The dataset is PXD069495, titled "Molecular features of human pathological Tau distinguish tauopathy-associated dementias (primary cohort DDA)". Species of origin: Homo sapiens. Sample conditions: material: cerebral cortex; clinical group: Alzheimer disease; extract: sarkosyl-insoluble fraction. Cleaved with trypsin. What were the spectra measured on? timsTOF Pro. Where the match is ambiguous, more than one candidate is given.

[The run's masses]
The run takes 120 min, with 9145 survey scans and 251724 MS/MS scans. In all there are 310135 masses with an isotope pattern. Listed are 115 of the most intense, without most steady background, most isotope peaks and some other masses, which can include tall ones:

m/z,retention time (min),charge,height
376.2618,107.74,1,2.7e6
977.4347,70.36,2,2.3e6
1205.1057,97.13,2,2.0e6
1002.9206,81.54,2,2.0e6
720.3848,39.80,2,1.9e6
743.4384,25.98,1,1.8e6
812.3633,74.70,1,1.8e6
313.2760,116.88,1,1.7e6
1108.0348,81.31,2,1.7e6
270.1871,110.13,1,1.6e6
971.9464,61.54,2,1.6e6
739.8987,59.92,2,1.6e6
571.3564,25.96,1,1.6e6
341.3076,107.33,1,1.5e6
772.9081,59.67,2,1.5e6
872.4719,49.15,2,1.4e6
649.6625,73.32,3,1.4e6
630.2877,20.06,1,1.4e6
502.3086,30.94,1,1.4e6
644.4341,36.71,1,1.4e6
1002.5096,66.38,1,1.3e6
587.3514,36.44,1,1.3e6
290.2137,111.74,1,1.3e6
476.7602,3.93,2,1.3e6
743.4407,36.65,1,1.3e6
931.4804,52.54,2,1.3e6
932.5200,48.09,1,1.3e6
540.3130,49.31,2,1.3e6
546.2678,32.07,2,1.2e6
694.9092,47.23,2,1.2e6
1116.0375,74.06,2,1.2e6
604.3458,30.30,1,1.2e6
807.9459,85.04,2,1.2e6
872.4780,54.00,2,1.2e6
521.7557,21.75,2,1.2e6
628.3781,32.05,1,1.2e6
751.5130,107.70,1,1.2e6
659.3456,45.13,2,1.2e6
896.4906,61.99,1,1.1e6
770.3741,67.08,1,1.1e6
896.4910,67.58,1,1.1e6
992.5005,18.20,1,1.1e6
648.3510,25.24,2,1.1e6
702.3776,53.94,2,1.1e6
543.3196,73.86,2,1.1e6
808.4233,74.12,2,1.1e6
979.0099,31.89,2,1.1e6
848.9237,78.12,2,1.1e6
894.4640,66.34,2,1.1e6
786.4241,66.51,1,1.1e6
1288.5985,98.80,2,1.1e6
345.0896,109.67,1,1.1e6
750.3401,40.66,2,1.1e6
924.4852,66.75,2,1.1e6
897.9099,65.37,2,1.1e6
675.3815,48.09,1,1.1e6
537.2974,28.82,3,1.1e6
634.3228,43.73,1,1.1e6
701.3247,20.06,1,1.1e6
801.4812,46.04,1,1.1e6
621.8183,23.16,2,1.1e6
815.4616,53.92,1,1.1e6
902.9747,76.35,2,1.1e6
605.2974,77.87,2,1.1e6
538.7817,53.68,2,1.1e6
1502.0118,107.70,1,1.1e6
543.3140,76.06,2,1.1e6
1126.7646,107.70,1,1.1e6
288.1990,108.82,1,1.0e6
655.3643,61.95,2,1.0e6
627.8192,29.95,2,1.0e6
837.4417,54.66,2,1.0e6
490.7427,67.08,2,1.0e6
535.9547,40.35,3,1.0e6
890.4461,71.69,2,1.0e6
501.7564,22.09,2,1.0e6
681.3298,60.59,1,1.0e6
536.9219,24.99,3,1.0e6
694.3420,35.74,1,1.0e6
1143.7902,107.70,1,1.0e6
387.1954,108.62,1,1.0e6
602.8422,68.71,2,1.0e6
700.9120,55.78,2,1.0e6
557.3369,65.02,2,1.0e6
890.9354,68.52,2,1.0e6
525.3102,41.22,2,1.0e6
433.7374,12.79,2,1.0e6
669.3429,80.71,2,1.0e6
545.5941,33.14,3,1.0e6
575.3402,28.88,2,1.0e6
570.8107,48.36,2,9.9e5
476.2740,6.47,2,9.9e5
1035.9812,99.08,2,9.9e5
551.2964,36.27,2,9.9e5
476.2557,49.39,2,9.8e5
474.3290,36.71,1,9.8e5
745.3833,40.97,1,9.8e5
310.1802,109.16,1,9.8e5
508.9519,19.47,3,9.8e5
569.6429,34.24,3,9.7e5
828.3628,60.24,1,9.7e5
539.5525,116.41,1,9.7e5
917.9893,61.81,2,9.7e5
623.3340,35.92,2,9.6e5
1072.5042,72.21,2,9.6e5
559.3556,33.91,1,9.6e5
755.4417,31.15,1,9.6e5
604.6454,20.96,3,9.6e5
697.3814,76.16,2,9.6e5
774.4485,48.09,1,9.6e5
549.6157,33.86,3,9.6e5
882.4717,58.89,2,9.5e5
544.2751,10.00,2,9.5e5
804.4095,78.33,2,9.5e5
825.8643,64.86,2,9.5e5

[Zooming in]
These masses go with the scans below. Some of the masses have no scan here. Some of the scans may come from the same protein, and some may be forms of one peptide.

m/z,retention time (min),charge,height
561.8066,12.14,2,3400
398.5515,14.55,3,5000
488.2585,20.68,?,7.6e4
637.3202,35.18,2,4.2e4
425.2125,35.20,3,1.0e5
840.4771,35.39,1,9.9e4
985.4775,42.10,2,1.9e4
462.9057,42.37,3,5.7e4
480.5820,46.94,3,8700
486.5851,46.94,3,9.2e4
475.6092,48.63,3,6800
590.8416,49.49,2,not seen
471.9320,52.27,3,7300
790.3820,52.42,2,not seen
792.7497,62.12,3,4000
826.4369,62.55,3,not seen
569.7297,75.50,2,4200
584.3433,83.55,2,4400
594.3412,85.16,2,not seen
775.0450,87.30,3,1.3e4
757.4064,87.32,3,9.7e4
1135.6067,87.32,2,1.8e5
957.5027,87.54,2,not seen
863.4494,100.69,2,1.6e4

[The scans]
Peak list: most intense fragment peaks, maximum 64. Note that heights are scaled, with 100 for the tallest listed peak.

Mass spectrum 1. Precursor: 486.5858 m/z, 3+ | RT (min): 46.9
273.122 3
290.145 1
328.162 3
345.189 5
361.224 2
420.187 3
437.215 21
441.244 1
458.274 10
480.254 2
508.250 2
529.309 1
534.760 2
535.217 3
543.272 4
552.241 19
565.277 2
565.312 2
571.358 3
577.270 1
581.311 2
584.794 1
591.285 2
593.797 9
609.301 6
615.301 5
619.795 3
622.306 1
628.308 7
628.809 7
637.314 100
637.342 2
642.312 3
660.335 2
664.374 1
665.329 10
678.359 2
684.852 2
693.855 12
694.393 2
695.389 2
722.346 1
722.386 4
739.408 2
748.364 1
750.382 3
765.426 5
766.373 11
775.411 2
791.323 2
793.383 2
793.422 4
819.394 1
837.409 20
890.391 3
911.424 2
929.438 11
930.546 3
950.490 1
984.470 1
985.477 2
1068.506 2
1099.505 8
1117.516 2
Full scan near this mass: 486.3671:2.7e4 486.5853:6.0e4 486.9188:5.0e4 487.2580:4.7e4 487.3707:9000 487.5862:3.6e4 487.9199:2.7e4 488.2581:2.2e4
Proposed peptide: AISTRYTLDFDR
Conf.: 0.99
Annotated peaks:
mz,ion
273.122,y2-NH3
290.145,y2
345.189,internal-STR
420.187,y3-NH3
437.215,y3
458.274,internal-ISTR
508.250,internal-STRY
529.309,b5
534.760,y8-NH3(2+)
535.217,y4-NH3
543.272,y8(2+)
552.241,y4
593.797,y9(2+)
628.308,y10-H2O(2+)
628.809,y10-H2O(2+)+i
637.314,y10(2+)
642.312,b11(2+)
665.329,y5
684.852,y11-H2O(2+)
693.855,y11(2+)
748.364,y6-H2O
765.426,a7
766.373,y6
775.411,b7-H2O
793.422,b7
911.424,y7-H2O
929.438,y7
1068.506,y8-NH3

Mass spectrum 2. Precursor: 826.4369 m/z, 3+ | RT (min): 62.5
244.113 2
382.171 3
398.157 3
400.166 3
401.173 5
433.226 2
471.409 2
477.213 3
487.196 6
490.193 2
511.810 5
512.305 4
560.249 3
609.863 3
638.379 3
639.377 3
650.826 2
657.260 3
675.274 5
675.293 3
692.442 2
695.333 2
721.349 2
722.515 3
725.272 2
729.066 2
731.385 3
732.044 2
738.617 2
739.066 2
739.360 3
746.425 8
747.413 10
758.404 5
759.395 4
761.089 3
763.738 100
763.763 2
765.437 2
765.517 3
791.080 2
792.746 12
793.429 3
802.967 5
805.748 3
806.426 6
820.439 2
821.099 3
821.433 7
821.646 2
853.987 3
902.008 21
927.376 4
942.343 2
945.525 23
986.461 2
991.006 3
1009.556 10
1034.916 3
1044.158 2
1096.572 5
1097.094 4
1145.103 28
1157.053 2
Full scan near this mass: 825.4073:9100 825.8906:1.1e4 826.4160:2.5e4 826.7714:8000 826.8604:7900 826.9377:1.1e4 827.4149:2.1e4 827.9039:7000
Proposed peptide: TSPC[Propionamide]QSPTISEGPVPSLPIRPSR
Conf.: 0.90
Annotated peaks:
mz,ion
400.166,internal-PC[Propionamide]Q
487.196,internal-SPC[Propionamide]Q
511.810,y9(2+)
609.863,y11(2+)
638.379,y12(2+)
657.260,b6-H2O
675.274,b6
731.385,y20(3+)
746.425,y14(2+)
763.738,y21(3+)
792.746,y22(3+)
802.967,y15(2+)
820.439,prec-H2O(3+)
902.008,y17(2+)
945.525,y18(2+)
986.461,b9
1009.556,y19(2+)
1096.572,y20(2+)
1145.103,y21(2+)

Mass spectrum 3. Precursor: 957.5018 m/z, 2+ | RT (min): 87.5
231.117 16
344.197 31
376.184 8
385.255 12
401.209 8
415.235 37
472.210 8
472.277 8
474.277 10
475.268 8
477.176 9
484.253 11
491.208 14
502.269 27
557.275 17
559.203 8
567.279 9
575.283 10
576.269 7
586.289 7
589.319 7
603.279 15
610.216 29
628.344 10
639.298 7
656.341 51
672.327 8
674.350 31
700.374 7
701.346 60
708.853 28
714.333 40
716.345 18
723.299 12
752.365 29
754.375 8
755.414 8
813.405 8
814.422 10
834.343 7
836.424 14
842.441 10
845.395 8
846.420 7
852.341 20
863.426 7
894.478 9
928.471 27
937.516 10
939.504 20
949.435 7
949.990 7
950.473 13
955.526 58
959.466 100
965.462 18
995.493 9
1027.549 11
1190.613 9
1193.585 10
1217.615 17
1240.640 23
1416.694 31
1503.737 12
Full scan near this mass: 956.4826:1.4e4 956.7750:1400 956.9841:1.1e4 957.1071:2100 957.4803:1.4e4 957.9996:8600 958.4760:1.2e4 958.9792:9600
Proposed peptide: VSLPNYPAIPSDATLEVQ
Conf.: 0.60
Annotated peaks:
mz,ion
589.319,y5
656.341,b6-H2O
674.350,b6
754.375,b7-NH3
842.441,b8
845.395,y8-NH3
937.516,b9-H2O
955.526,b9
959.466,y9
1240.640,y12

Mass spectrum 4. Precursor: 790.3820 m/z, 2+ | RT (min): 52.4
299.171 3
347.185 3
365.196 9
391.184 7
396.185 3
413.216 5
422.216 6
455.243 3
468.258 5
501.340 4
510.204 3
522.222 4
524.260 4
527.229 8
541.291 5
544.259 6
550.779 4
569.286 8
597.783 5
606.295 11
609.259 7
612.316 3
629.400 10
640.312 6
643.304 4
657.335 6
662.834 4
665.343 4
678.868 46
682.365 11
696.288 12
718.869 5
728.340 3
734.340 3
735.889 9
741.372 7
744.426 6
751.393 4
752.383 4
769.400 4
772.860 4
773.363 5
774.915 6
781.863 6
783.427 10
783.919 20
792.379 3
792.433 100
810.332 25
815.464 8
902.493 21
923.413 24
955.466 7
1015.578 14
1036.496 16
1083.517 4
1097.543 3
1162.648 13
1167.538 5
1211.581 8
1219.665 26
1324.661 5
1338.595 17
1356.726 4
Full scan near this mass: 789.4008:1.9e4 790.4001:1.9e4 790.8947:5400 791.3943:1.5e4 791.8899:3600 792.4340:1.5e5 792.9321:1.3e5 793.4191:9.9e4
Proposed peptide: LQGNMLLNSSMEDK
Conf.: 0.99
Annotated peaks:
mz,ion
299.171,b3
391.184,y3
396.185,b4-NH3
413.216,b4
522.222,y4
527.229,b5-NH3
544.259,b5
609.259,y5
640.312,b6-NH3
657.335,b6
696.288,y6
781.863,prec-NH3(2+)
810.332,y7
923.413,y8
1036.496,y9
1167.538,y10
1338.595,y12

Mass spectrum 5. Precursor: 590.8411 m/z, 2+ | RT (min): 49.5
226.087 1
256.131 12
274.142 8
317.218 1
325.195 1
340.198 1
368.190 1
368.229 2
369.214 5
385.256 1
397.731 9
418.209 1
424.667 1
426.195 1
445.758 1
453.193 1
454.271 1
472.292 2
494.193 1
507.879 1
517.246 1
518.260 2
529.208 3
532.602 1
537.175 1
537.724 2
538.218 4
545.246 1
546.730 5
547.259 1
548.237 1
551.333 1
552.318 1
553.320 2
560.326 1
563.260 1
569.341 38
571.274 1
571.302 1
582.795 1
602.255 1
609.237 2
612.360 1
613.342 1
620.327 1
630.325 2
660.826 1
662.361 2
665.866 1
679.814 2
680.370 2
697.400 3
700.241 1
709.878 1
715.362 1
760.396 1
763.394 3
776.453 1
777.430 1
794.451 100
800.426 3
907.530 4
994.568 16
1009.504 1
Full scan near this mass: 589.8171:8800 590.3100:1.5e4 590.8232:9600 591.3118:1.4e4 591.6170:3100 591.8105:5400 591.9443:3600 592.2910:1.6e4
Proposed peptide: SVSIPQPSPLR
Conf.: 0.99
Annotated peaks:
mz,ion
256.131,b3-H2O
274.142,b3
340.198,y6-H2O(2+)
368.229,y3-NH3
369.214,b4-H2O
385.256,y3
397.731,y7(2+)
445.758,y8-NH3(2+)
454.271,y8(2+)
472.292,y4
551.333,y5-H2O
552.318,y5-NH3
569.341,y5
680.370,y6-NH3
697.400,y6
777.430,y7-NH3
794.451,y7
907.530,y8
994.568,y9

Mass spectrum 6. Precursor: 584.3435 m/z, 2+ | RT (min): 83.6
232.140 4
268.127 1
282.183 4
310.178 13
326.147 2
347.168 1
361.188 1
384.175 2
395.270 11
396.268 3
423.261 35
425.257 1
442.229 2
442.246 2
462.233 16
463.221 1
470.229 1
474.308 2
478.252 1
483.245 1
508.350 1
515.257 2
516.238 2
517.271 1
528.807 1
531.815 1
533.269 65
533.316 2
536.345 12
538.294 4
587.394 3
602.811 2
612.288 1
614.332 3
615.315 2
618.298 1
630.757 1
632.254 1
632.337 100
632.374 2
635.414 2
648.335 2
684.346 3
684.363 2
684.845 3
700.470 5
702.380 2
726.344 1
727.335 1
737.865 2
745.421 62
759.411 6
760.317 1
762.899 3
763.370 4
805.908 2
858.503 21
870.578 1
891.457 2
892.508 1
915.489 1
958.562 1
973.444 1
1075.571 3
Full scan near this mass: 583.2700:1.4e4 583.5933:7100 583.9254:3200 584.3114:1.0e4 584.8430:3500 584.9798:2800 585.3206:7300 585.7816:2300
Proposed peptide: [Glu->pyro-Glu]-EVVLLVATEGR
Conf.: 0.75
Annotated peaks:
mz,ion
232.140,y2
282.183,a3
310.178,b3
395.270,a4
423.261,b4
462.233,y4
508.350,a5
515.257,y5-H2O
516.238,y5-NH3
533.269,y5
536.345,b5
614.332,y6-H2O
615.315,y6-NH3
632.337,y6
635.414,b6
745.421,y7
858.503,y8

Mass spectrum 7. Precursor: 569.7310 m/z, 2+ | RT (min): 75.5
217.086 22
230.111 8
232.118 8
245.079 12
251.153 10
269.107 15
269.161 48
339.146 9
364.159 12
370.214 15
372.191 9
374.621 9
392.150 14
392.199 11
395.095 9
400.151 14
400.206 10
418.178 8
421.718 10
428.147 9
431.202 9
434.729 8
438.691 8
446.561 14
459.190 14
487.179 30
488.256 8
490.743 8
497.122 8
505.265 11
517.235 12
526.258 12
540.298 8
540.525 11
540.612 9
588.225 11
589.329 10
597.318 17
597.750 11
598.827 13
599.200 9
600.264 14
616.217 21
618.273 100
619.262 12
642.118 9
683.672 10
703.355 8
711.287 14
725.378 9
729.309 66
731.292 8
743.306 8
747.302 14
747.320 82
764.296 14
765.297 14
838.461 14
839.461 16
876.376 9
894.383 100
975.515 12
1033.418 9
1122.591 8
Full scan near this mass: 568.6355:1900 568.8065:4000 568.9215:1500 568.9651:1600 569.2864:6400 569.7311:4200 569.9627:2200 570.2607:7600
Proposed peptide: DEFESMMHL
Conf.: 0.99
Annotated peaks:
mz,ion
217.086,a2
245.079,b2
251.153,y2-H2O
269.107,internal-MH
269.161,y2
392.150,b3
400.151,internal-MMH
400.206,y3
438.691,y7-H2O(2+)
487.179,internal-SMMH
600.264,y5-H2O
618.273,y5
729.309,y6-H2O
747.320,y6
876.376,y7-H2O
894.383,y7

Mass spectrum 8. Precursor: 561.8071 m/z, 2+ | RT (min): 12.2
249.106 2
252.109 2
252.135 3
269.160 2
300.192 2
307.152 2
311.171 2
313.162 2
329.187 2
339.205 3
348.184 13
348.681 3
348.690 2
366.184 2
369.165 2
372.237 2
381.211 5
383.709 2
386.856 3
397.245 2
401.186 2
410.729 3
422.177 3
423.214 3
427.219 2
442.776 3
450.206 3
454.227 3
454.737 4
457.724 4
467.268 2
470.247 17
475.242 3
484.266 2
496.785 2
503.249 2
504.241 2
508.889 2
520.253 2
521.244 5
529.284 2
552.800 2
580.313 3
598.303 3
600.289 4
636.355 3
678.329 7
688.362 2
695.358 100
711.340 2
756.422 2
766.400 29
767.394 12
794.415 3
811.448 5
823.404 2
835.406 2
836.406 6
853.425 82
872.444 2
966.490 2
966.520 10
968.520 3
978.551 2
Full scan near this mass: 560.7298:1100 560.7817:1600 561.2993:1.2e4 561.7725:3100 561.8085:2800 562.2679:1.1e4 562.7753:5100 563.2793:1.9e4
Proposed peptide: GVISAPQSHAR
Conf.: 0.99
Annotated peaks:
mz,ion
300.192,internal-VIS
339.205,b4-H2O
348.184,y6(2+)
366.184,y3-NH3
383.709,y7(2+)
427.219,y8(2+)
470.247,y4
475.242,y9-NH3(2+)
521.244,internal-PQSHA
552.800,prec-H2O(2+)
598.303,y5
678.329,y6-NH3
695.358,y6
766.400,y7
835.406,y8-H2O
836.406,y8-NH3
853.425,y8
966.520,y9

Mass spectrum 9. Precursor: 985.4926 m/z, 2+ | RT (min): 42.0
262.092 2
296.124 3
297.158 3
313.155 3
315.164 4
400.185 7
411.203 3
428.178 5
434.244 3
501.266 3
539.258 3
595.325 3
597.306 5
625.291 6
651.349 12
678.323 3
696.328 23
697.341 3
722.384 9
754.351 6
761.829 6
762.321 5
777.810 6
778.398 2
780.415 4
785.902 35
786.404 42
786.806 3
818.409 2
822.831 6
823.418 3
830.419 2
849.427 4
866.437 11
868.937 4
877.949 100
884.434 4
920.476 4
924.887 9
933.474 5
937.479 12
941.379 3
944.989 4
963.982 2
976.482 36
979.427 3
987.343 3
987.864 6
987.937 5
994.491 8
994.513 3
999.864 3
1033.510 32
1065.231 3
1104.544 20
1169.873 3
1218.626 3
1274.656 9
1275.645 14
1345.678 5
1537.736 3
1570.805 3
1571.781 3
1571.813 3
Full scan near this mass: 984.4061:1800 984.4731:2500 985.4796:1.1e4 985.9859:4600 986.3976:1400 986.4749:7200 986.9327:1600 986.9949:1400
Proposed peptide: SQPSPQAGLAGPGPAGYSTAR
Conf.: 0.99
Annotated peaks:
mz,ion
296.124,b3-NH3
297.158,internal-PQA
313.155,b3
400.185,b4
434.244,y4
597.306,y5
625.291,b6
678.323,b7-H2O
696.328,b7
785.902,y17(2+)
786.404,y17(2+)+i
866.437,b9
868.937,y19-H2O(2+)
877.949,y19(2+)
933.474,y20-NH3(2+)
937.479,b10
976.482,y10
994.491,b11
1033.510,y11
1104.544,y12
1274.656,y14
1345.678,y15
1570.805,y17
1571.813,y17+i

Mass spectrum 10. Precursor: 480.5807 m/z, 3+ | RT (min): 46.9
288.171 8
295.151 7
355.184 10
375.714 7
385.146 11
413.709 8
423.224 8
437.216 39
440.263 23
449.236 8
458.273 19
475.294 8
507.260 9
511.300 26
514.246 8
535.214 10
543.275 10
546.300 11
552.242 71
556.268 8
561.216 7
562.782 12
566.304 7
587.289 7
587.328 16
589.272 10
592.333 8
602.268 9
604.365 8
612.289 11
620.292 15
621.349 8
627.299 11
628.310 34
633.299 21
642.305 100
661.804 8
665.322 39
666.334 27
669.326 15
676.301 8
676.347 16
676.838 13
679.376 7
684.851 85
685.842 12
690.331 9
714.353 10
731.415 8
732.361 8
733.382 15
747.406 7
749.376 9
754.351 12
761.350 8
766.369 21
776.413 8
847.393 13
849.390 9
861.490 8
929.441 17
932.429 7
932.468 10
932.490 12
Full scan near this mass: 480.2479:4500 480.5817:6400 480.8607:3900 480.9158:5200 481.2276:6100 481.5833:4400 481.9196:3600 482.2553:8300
Compared with scan 1, the neutral mass is about 18.02 Da lighter. Shared peaks include scan 1's y3, y4, y5, y6, y7 and y8(2+). Moved by the same mass, divided by the ion's charge: that scan's b5 to 511.300, y10(2+) to 628.310, y11(2+) to 684.851.
Proposed peptide: AIST[Dehydrated]RYTLDFDR
Conf.: 0.50
Competing matches: AIS[Dehydrated]TRYTLDFDR (prob. 0.40)
The doubt is over which residue is modified.
Annotated peaks for the first candidate:
mz,ion
437.216,y3
440.263,internal-IST[Dehydrated]R
511.300,b5
535.214,y4-NH3
543.275,y8(2+)
552.242,y4
628.310,y10(2+)
665.322,y5
684.851,y11(2+)
766.369,y6
929.441,y7

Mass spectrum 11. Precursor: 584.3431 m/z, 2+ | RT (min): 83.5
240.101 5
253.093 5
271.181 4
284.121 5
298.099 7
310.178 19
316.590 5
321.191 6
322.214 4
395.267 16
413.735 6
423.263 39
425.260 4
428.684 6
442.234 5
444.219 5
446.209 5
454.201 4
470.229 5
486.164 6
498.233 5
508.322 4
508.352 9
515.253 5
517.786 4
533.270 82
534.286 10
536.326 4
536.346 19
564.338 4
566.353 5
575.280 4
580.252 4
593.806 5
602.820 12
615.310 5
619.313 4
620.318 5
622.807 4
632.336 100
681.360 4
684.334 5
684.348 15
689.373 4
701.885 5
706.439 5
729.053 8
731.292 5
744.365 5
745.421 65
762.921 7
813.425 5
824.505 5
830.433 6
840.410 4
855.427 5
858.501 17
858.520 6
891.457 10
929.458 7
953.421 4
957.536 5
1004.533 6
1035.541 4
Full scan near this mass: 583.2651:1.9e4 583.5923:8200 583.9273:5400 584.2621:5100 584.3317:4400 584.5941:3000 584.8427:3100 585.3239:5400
Proposed peptide: [Glu->pyro-Glu]-EVVLLVATEGR
Conf.: 0.75
Annotated peaks:
mz,ion
310.178,b3
395.267,a4
423.263,b4
444.219,y4-H2O
508.352,a5
515.253,y5-H2O
533.270,y5
536.346,b5
615.310,y6-NH3
632.336,y6
706.439,b7
745.421,y7
858.501,y8

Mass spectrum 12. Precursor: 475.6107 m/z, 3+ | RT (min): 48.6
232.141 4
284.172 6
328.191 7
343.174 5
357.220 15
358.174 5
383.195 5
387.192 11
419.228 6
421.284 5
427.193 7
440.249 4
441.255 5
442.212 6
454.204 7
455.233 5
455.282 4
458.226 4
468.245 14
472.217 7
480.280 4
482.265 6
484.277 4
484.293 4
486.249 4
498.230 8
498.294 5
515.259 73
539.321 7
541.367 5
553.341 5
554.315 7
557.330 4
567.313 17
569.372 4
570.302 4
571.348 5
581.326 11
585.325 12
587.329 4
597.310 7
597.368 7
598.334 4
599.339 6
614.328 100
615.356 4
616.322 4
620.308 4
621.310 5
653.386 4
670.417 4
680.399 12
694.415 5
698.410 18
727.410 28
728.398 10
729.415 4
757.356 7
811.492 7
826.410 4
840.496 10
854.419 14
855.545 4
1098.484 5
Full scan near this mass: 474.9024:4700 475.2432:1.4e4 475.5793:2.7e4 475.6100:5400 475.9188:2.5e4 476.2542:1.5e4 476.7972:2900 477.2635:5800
Proposed peptide: EKEVVLLVATE[Dehydrated]GR
Conf.: 0.50
Competing matches: EKEVVLLVAT[Dehydrated]EGR (prob. 0.40)
The doubt is over which residue is modified.
Annotated peaks for the first candidate:
mz,ion
232.141,y2
343.174,y3
383.195,internal-VATE[Dehydrated]
387.192,b3
427.193,y4-NH3
468.245,b4-H2O
498.230,y5-NH3
515.259,y5
557.330,a5
567.313,b5-H2O
585.325,b5
614.328,y6
670.417,a6
680.399,b6-H2O
698.410,b6
727.410,y7
811.492,b7
840.496,y8

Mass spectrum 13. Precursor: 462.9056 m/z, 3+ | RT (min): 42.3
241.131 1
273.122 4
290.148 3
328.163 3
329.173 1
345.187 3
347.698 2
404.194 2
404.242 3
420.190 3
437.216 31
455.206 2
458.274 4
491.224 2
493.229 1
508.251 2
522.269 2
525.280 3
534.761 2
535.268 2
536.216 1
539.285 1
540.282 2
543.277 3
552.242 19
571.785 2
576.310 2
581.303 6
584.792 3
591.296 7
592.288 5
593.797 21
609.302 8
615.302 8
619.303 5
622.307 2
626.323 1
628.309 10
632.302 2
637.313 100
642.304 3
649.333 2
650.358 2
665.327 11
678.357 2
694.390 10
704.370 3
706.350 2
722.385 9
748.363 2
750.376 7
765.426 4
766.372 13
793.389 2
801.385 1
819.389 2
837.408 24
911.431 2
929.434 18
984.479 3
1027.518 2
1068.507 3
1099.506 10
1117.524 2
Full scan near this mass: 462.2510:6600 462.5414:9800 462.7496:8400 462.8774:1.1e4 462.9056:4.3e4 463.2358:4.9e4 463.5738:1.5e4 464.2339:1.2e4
Compared with scan 1, this peptide measures about 71.04 Da lighter. The peaks in common include that scan's y3, y4, y5, y6, y7, y8(2+), y9(2+) and y10(2+). Moved by the same mass: that scan's b5 to 458.274 (b4 here), b7 to 722.385 (b6 here).
Proposed peptide: ISTRYTLDFDR
Conf.: 0.99
Annotated peaks:
mz,ion
273.122,y2-NH3
290.148,y2
345.187,internal-STR
420.190,y3-NH3
437.216,y3
458.274,b4
493.229,internal-YTLD
508.251,internal-STRY
522.269,internal-TRYT
534.761,y8-NH3(2+)
535.268,y8-NH3(2+)+i
540.282,b9-H2O(2+)
543.277,y8(2+)
552.242,y4
584.792,y9-H2O(2+)
593.797,y9(2+)
628.309,y10-H2O(2+)
637.313,y10(2+)
665.327,y5
694.390,a6
704.370,b6-H2O
722.385,b6
748.363,y6-H2O
766.372,y6
911.431,y7-H2O
929.434,y7
1068.507,y8-NH3

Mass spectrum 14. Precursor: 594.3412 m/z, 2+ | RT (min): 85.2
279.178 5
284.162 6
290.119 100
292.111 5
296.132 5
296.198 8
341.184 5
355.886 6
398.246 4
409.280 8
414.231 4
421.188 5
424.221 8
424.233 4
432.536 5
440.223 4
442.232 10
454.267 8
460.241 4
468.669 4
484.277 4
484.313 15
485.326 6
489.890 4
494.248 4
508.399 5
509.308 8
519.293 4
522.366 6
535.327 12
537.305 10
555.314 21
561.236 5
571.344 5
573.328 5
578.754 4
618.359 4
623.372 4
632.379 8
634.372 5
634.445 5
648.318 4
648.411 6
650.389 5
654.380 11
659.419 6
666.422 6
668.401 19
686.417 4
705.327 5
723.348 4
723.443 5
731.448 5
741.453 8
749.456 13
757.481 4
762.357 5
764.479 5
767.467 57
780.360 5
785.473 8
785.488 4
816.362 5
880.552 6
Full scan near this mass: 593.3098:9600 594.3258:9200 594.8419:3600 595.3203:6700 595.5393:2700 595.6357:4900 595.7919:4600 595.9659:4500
Proposed peptide: VLLGTSLTIPC[Propionamide]
Conf.: 0.75
Annotated peaks:
mz,ion
290.119,y2
484.313,b5
571.344,b6
666.422,b7-H2O
757.481,a8
767.467,b8-H2O
785.473,b8
880.552,b9-H2O

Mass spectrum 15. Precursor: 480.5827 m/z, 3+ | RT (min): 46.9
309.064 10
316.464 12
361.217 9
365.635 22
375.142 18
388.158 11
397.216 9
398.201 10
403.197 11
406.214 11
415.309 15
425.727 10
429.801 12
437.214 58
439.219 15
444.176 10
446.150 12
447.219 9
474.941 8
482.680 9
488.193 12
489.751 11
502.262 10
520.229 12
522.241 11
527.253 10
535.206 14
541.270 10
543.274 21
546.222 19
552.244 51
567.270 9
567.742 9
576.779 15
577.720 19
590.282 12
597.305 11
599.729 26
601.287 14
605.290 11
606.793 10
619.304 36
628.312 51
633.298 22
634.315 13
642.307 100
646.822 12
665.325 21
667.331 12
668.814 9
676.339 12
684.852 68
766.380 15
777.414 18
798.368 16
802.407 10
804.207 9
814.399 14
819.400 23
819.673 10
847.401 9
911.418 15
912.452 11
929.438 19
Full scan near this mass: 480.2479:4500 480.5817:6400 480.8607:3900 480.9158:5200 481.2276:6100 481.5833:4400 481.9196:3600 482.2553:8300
Against scan 1, the neutral mass is about 18.01 Da lighter. The peaks in common include scan 1's y3, y4, y5, y6, y7 and y8(2+). Shifted by that mass, divided by the ion's charge: that scan's y10(2+) to 628.312, y11(2+) to 684.852.
Proposed peptide: AIST[Dehydrated]RYTLDFDR
Conf.: 0.50
Competing matches: AIS[Dehydrated]TRYTLDFDR (prob. 0.40)
The doubt is over which residue is modified.
Annotated peaks for the first candidate:
mz,ion
437.214,y3
502.262,b9(2+)
535.206,y4-NH3
543.274,y8(2+)
552.244,y4
619.304,y10-H2O(2+)
628.312,y10(2+)
665.325,y5
676.339,y11-NH3(2+)
684.852,y11(2+)
766.380,y6
911.418,y7-H2O
929.438,y7

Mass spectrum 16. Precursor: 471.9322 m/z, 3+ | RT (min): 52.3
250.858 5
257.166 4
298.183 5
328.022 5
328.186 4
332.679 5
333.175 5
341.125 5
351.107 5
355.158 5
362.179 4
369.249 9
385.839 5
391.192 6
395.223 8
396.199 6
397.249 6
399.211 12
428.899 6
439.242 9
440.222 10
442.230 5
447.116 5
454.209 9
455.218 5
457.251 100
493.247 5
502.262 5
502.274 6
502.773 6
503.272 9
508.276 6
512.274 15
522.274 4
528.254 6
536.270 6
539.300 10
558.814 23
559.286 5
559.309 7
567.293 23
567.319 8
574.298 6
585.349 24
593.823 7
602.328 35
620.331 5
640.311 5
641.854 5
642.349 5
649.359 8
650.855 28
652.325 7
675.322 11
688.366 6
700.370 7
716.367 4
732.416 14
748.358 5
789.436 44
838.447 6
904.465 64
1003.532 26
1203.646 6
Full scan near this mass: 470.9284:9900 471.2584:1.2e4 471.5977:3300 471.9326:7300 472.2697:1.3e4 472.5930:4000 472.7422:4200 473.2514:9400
Proposed peptide: IPSLVDGFKPGQR
Conf.: 0.99
Annotated peaks:
mz,ion
328.186,internal-LVD
395.223,y7(2+)
439.242,y4-H2O
440.222,y4-NH3
457.251,y4
502.274,y9(2+)
502.773,y9(2+)+i
512.274,internal-PSLVD
558.814,y10(2+)
585.349,y5
602.328,y11(2+)
641.854,y12-H2O(2+)
642.349,y12-NH3(2+)
650.855,y12(2+)
732.416,y6
789.436,y7
904.465,y8
1003.532,y9
1203.646,y11

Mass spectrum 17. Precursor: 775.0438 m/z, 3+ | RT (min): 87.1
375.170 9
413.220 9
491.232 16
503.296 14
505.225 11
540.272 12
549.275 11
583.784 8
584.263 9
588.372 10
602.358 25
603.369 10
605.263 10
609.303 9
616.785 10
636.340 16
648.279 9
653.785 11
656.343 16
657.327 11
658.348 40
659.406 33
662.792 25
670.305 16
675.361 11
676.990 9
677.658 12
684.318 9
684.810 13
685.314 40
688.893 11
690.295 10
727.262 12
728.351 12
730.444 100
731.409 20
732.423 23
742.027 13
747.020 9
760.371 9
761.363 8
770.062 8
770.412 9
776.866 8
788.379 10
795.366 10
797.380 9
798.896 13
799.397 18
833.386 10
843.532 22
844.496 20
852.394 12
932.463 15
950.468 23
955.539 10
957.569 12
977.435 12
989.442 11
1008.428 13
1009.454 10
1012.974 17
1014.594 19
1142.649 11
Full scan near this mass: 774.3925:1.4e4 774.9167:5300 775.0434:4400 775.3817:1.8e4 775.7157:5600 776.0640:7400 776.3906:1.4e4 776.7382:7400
Proposed peptide: VSLPNYPAIPSDATLEVQSLR, carrying an iron(III) ion in place of three protons (+52.911 Da) at an undetermined site
Conf.: 0.40
Annotated peaks:
mz,ion
503.296,y4
602.358,y5
656.343,b6-H2O
657.327,b6-NH3
684.810,y12(2+)
731.409,y6
742.027,y20(3+)
776.866,y14(2+)
844.496,y7
955.539,b9

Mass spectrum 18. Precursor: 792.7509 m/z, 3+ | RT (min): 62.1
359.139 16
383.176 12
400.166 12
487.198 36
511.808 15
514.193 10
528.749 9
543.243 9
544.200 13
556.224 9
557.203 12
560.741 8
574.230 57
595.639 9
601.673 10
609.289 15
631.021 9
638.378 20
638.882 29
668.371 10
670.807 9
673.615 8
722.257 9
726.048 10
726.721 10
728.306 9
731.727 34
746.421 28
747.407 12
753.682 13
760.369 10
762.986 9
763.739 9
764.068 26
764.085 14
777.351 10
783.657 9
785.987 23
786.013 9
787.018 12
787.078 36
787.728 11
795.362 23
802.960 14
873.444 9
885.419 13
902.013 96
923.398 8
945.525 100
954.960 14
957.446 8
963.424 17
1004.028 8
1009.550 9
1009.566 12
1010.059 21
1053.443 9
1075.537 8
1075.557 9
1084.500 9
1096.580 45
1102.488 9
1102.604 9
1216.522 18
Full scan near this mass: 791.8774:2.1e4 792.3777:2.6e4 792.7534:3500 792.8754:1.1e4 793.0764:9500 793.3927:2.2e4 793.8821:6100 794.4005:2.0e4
Compared with scan 2, the neutral mass is about 101.06 Da lighter. Recurring here: that scan's y12(2+), y14(2+), y15(2+), y17(2+), y18(2+), y19(2+), y20(2+) and y21(3+). Shifted by that mass: scan 2's b6 to 574.230 (b5 here), b9 to 885.419 (b8 here).
Proposed peptide: SPC[Propionamide]QSPTISEGPVPSLPIRPSR
Conf.: 0.90
Annotated peaks:
mz,ion
359.139,b3
400.166,internal-PC[Propionamide]Q
487.198,b4
511.808,y9(2+)
556.224,b5-H2O
557.203,b5-NH3
574.230,b5
638.378,y12(2+)
638.882,y12(2+)+i
746.421,y14(2+)
763.739,y21(3+)
787.078,prec-NH3(3+)
802.960,y15(2+)
885.419,b8
902.013,y17(2+)
945.525,y18(2+)
1009.550,y19(2+)
1010.059,y19(2+)+i
1096.580,y20(2+)

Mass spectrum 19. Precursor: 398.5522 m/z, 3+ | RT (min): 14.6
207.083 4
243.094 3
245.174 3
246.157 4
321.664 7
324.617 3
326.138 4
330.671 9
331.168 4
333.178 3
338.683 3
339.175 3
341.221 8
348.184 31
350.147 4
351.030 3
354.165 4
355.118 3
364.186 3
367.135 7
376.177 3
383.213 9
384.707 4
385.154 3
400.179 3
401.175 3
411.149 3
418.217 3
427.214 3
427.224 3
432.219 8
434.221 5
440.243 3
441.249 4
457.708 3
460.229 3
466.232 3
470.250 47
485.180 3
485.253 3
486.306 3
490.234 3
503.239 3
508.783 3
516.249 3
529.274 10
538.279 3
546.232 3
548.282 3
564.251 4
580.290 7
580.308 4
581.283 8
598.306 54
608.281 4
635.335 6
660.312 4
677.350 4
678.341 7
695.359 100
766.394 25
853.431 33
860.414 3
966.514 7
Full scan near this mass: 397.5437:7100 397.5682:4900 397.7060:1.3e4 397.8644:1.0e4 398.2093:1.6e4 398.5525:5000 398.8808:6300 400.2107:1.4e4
Against scan 8, this peptide measures about 71.04 Da heavier. Shared peaks include scan 8's y4, y5, y6, y6(2+), y7, y8, y8(2+) and y9.
Proposed peptide: AGVISAPQSHAR
Conf.: 0.99
Annotated peaks:
mz,ion
246.157,y2
339.175,y6-H2O(2+)
341.221,b4
348.184,y6(2+)
383.213,y3
418.217,y8-H2O(2+)
427.214,y8(2+)
466.232,b10-NH3(2+)
470.250,y4
580.290,y5-H2O
581.283,y5-NH3
598.306,y5
677.350,y6-H2O
678.341,y6-NH3
695.359,y6
766.394,y7
853.431,y8
966.514,y9

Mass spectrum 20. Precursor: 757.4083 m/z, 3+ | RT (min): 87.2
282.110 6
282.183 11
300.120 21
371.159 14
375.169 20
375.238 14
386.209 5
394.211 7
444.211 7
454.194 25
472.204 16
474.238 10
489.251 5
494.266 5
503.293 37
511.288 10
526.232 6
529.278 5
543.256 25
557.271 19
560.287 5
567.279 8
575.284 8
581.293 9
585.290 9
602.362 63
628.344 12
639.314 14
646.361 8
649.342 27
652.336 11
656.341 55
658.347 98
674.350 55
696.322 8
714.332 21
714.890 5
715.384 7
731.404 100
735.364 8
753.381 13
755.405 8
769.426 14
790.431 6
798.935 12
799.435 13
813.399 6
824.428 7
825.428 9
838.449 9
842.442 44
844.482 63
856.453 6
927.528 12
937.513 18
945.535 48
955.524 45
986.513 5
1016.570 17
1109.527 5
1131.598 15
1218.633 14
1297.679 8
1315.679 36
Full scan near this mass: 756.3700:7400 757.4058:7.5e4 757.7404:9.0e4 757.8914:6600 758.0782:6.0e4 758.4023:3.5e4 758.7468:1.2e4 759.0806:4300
Proposed peptide: VSLPNYPAIPSDATLEVQSLR
Conf.: 0.99
Annotated peaks:
mz,ion
282.110,internal-PSD-H2O
282.183,b3-H2O
300.120,internal-PSD
371.159,internal-PSDA
375.169,internal-PNY
375.238,y3
444.211,internal-EVQS
472.204,internal-PSDAT
494.266,b5-NH3
503.293,y4
511.288,b5
543.256,internal-PNYPA
581.293,internal-PAIPSD
585.290,internal-PSDATL
602.362,y5
649.342,y12-H2O(2+)
656.341,b6-H2O
658.347,y12(2+)
674.350,b6
714.890,y13(2+)
731.404,y6
798.935,y15(2+)
799.435,y15(2+)+i
824.428,b8-H2O
842.442,b8
844.482,y7
927.528,y8-H2O
937.513,b9-H2O
945.535,y8
955.524,b9
1016.570,y9
1131.598,y10
1218.633,y11
1297.679,y12-H2O
1315.679,y12

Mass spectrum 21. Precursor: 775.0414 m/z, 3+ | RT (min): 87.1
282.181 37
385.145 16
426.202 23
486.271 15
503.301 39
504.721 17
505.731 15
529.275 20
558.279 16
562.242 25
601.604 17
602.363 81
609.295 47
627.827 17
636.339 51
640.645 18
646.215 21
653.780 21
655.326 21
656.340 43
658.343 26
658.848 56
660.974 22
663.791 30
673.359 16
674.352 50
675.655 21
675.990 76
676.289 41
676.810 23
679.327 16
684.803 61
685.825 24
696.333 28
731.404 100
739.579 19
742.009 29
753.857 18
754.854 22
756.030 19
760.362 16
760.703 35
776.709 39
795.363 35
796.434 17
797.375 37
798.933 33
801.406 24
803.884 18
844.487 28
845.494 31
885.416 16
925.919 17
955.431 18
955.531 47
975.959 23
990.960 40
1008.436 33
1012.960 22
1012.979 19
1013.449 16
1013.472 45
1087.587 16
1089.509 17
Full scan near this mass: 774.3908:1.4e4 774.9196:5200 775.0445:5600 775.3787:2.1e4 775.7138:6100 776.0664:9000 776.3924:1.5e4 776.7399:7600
Proposed peptide: VSLPNYPAIPSDATLEVQSLR and an iron(III) ion in place of three protons (+52.911 Da), position not fixed by the fragments
Conf.: 0.40
Annotated peaks:
mz,ion
282.181,b3-H2O
486.271,y4-NH3
503.301,y4
602.363,y5
656.340,b6-H2O
674.352,b6
676.289,y12-NH3(2+)
684.803,y12(2+)
731.404,y6
844.487,y7
955.431,y17-NH3(2+)
955.531,b9

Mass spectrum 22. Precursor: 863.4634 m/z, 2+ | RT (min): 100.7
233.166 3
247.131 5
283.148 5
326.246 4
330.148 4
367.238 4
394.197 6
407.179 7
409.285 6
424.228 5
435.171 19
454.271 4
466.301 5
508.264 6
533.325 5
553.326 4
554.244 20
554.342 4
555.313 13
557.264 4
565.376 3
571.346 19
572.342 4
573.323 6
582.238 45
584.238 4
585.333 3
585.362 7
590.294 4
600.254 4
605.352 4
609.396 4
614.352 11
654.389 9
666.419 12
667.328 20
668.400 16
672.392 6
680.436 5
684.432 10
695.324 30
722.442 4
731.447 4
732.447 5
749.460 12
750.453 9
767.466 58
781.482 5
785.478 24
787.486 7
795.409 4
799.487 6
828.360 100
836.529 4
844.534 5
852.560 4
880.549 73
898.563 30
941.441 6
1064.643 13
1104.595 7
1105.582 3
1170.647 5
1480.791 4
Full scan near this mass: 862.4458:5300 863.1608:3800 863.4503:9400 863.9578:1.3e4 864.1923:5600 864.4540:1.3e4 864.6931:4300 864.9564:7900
Proposed peptide: VLLGTSLTIPC[Propionamide]YFID
Conf.: 0.99
Annotated peaks:
mz,ion
247.131,y2
326.246,b3
394.197,y3
435.171,internal-PC[Propionamide]Y
466.301,b5-H2O
553.326,b6-H2O
557.264,y4
571.346,b6
582.238,internal-PC[Propionamide]YF
666.419,b7-H2O
684.432,b7
695.324,internal-PC[Propionamide]YFI
767.466,b8-H2O
785.478,b8
828.360,y6
880.549,b9-H2O
898.563,b9
941.441,y7

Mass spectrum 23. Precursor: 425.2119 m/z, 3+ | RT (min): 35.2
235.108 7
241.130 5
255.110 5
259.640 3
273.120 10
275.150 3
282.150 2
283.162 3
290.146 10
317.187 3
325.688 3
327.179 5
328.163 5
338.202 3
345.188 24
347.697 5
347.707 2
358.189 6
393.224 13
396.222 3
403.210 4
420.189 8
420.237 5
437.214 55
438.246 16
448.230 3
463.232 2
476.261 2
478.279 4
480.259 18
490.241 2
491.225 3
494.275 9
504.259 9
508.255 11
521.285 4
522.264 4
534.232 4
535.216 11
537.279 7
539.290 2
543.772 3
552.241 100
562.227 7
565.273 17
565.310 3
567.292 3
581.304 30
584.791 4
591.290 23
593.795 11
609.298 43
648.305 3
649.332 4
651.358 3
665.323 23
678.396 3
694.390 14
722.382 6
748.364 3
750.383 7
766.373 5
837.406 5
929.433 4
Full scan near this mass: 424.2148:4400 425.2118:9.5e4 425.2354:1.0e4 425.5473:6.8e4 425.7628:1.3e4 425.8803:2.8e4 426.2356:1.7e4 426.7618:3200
Compared with scan 13, this peptide measures about 113.08 Da lighter. The peaks in common include scan 13's y2, y3, y4, y5, y6, y7 and y9(2+). Moved by the same mass: that scan's b4 to 345.188 (b3 here), b6 to 609.298 (b5 here).
Proposed peptide: STRYTLDFDR
Conf.: 0.99
Annotated peaks:
mz,ion
273.120,y2-NH3
290.146,y2
327.179,b3-H2O
328.163,b3-NH3
345.188,b3
420.189,y3-NH3
437.214,y3
480.259,a4
490.241,b4-H2O
491.225,b4-NH3
508.255,b4
522.264,internal-TRYT
534.232,y4-H2O
535.216,y4-NH3
552.241,y4
581.304,a5
584.791,y9-H2O(2+)
591.290,b5-H2O
593.795,y9(2+)
609.298,b5
648.305,y5-NH3
665.323,y5
694.390,a6
722.382,b6
748.364,y6-H2O
766.373,y6
837.406,b7
929.433,y7

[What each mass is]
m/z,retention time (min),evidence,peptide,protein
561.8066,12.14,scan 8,GVISAPQSHAR,SYNJ1
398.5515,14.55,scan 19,AGVISAPQSHAR,SYNJ1
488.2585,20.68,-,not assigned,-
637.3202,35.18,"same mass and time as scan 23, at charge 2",STRYTLDFDR,ACAN
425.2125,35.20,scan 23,STRYTLDFDR,ACAN
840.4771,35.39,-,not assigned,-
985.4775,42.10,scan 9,SQPSPQAGLAGPGPAGYSTAR,SYNJ1
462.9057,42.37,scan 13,ISTRYTLDFDR,ACAN
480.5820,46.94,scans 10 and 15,AIST[Dehydrated]RYTLDFDR (site uncertain),ACAN
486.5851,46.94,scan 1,AISTRYTLDFDR,ACAN
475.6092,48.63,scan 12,EKEVVLLVATE[Dehydrated]GR (site uncertain),ACAN
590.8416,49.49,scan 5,SVSIPQPSPLR,ACAN
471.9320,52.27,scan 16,IPSLVDGFKPGQR,TOP2B
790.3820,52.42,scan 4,LQGNMLLNSSMEDK,ERMN
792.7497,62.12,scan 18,SPC[Propionamide]QSPTISEGPVPSLPIRPSR,SYNJ1
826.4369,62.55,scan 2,TSPC[Propionamide]QSPTISEGPVPSLPIRPSR,SYNJ1
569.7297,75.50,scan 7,DEFESMMHL,ERMN
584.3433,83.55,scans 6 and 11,[Glu->pyro-Glu]-EVVLLVATEGR (uncertain),"ACAN, if the peptide is right"
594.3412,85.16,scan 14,VLLGTSLTIPC[Propionamide] (uncertain),"ACAN, if the peptide is right"
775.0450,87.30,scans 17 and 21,"VSLPNYPAIPSDATLEVQSLR and an iron(III) ion in place of three protons (+52.911 Da), position not fixed by the fragments (only a guess)","ACAN, if the peptide is right"
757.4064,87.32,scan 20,VSLPNYPAIPSDATLEVQSLR,ACAN
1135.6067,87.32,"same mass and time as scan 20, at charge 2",VSLPNYPAIPSDATLEVQSLR,ACAN
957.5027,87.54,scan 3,VSLPNYPAIPSDATLEVQ (uncertain),"ACAN, if the peptide is right"
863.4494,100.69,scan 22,VLLGTSLTIPC[Propionamide]YFID,ACAN

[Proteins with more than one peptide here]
- Scans 1, 5, 10, 12, 13, 15, 20, 22 and 23: 7 peptides of Aggrecan core protein (ACAN, P16112). These scans cover residues 30-55, 81-93, 104-124 and 159-170 of its 2530 residues. Scans 3, 6, 11, 14, 17 and 21 may belong here too.
- Scans 2, 8, 9, 18 and 19: 5 peptides of Synaptojanin-1 (SYNJ1, O43426). These scans cover residues 1048-1070, 1175-1195 and 1202-1213 of its 1573 residues.
- Scans 4 and 7: 2 peptides of Ermin (ERMN, Q8TAM6). These scans cover residues 64-77 and 276-284 of its 284 residues.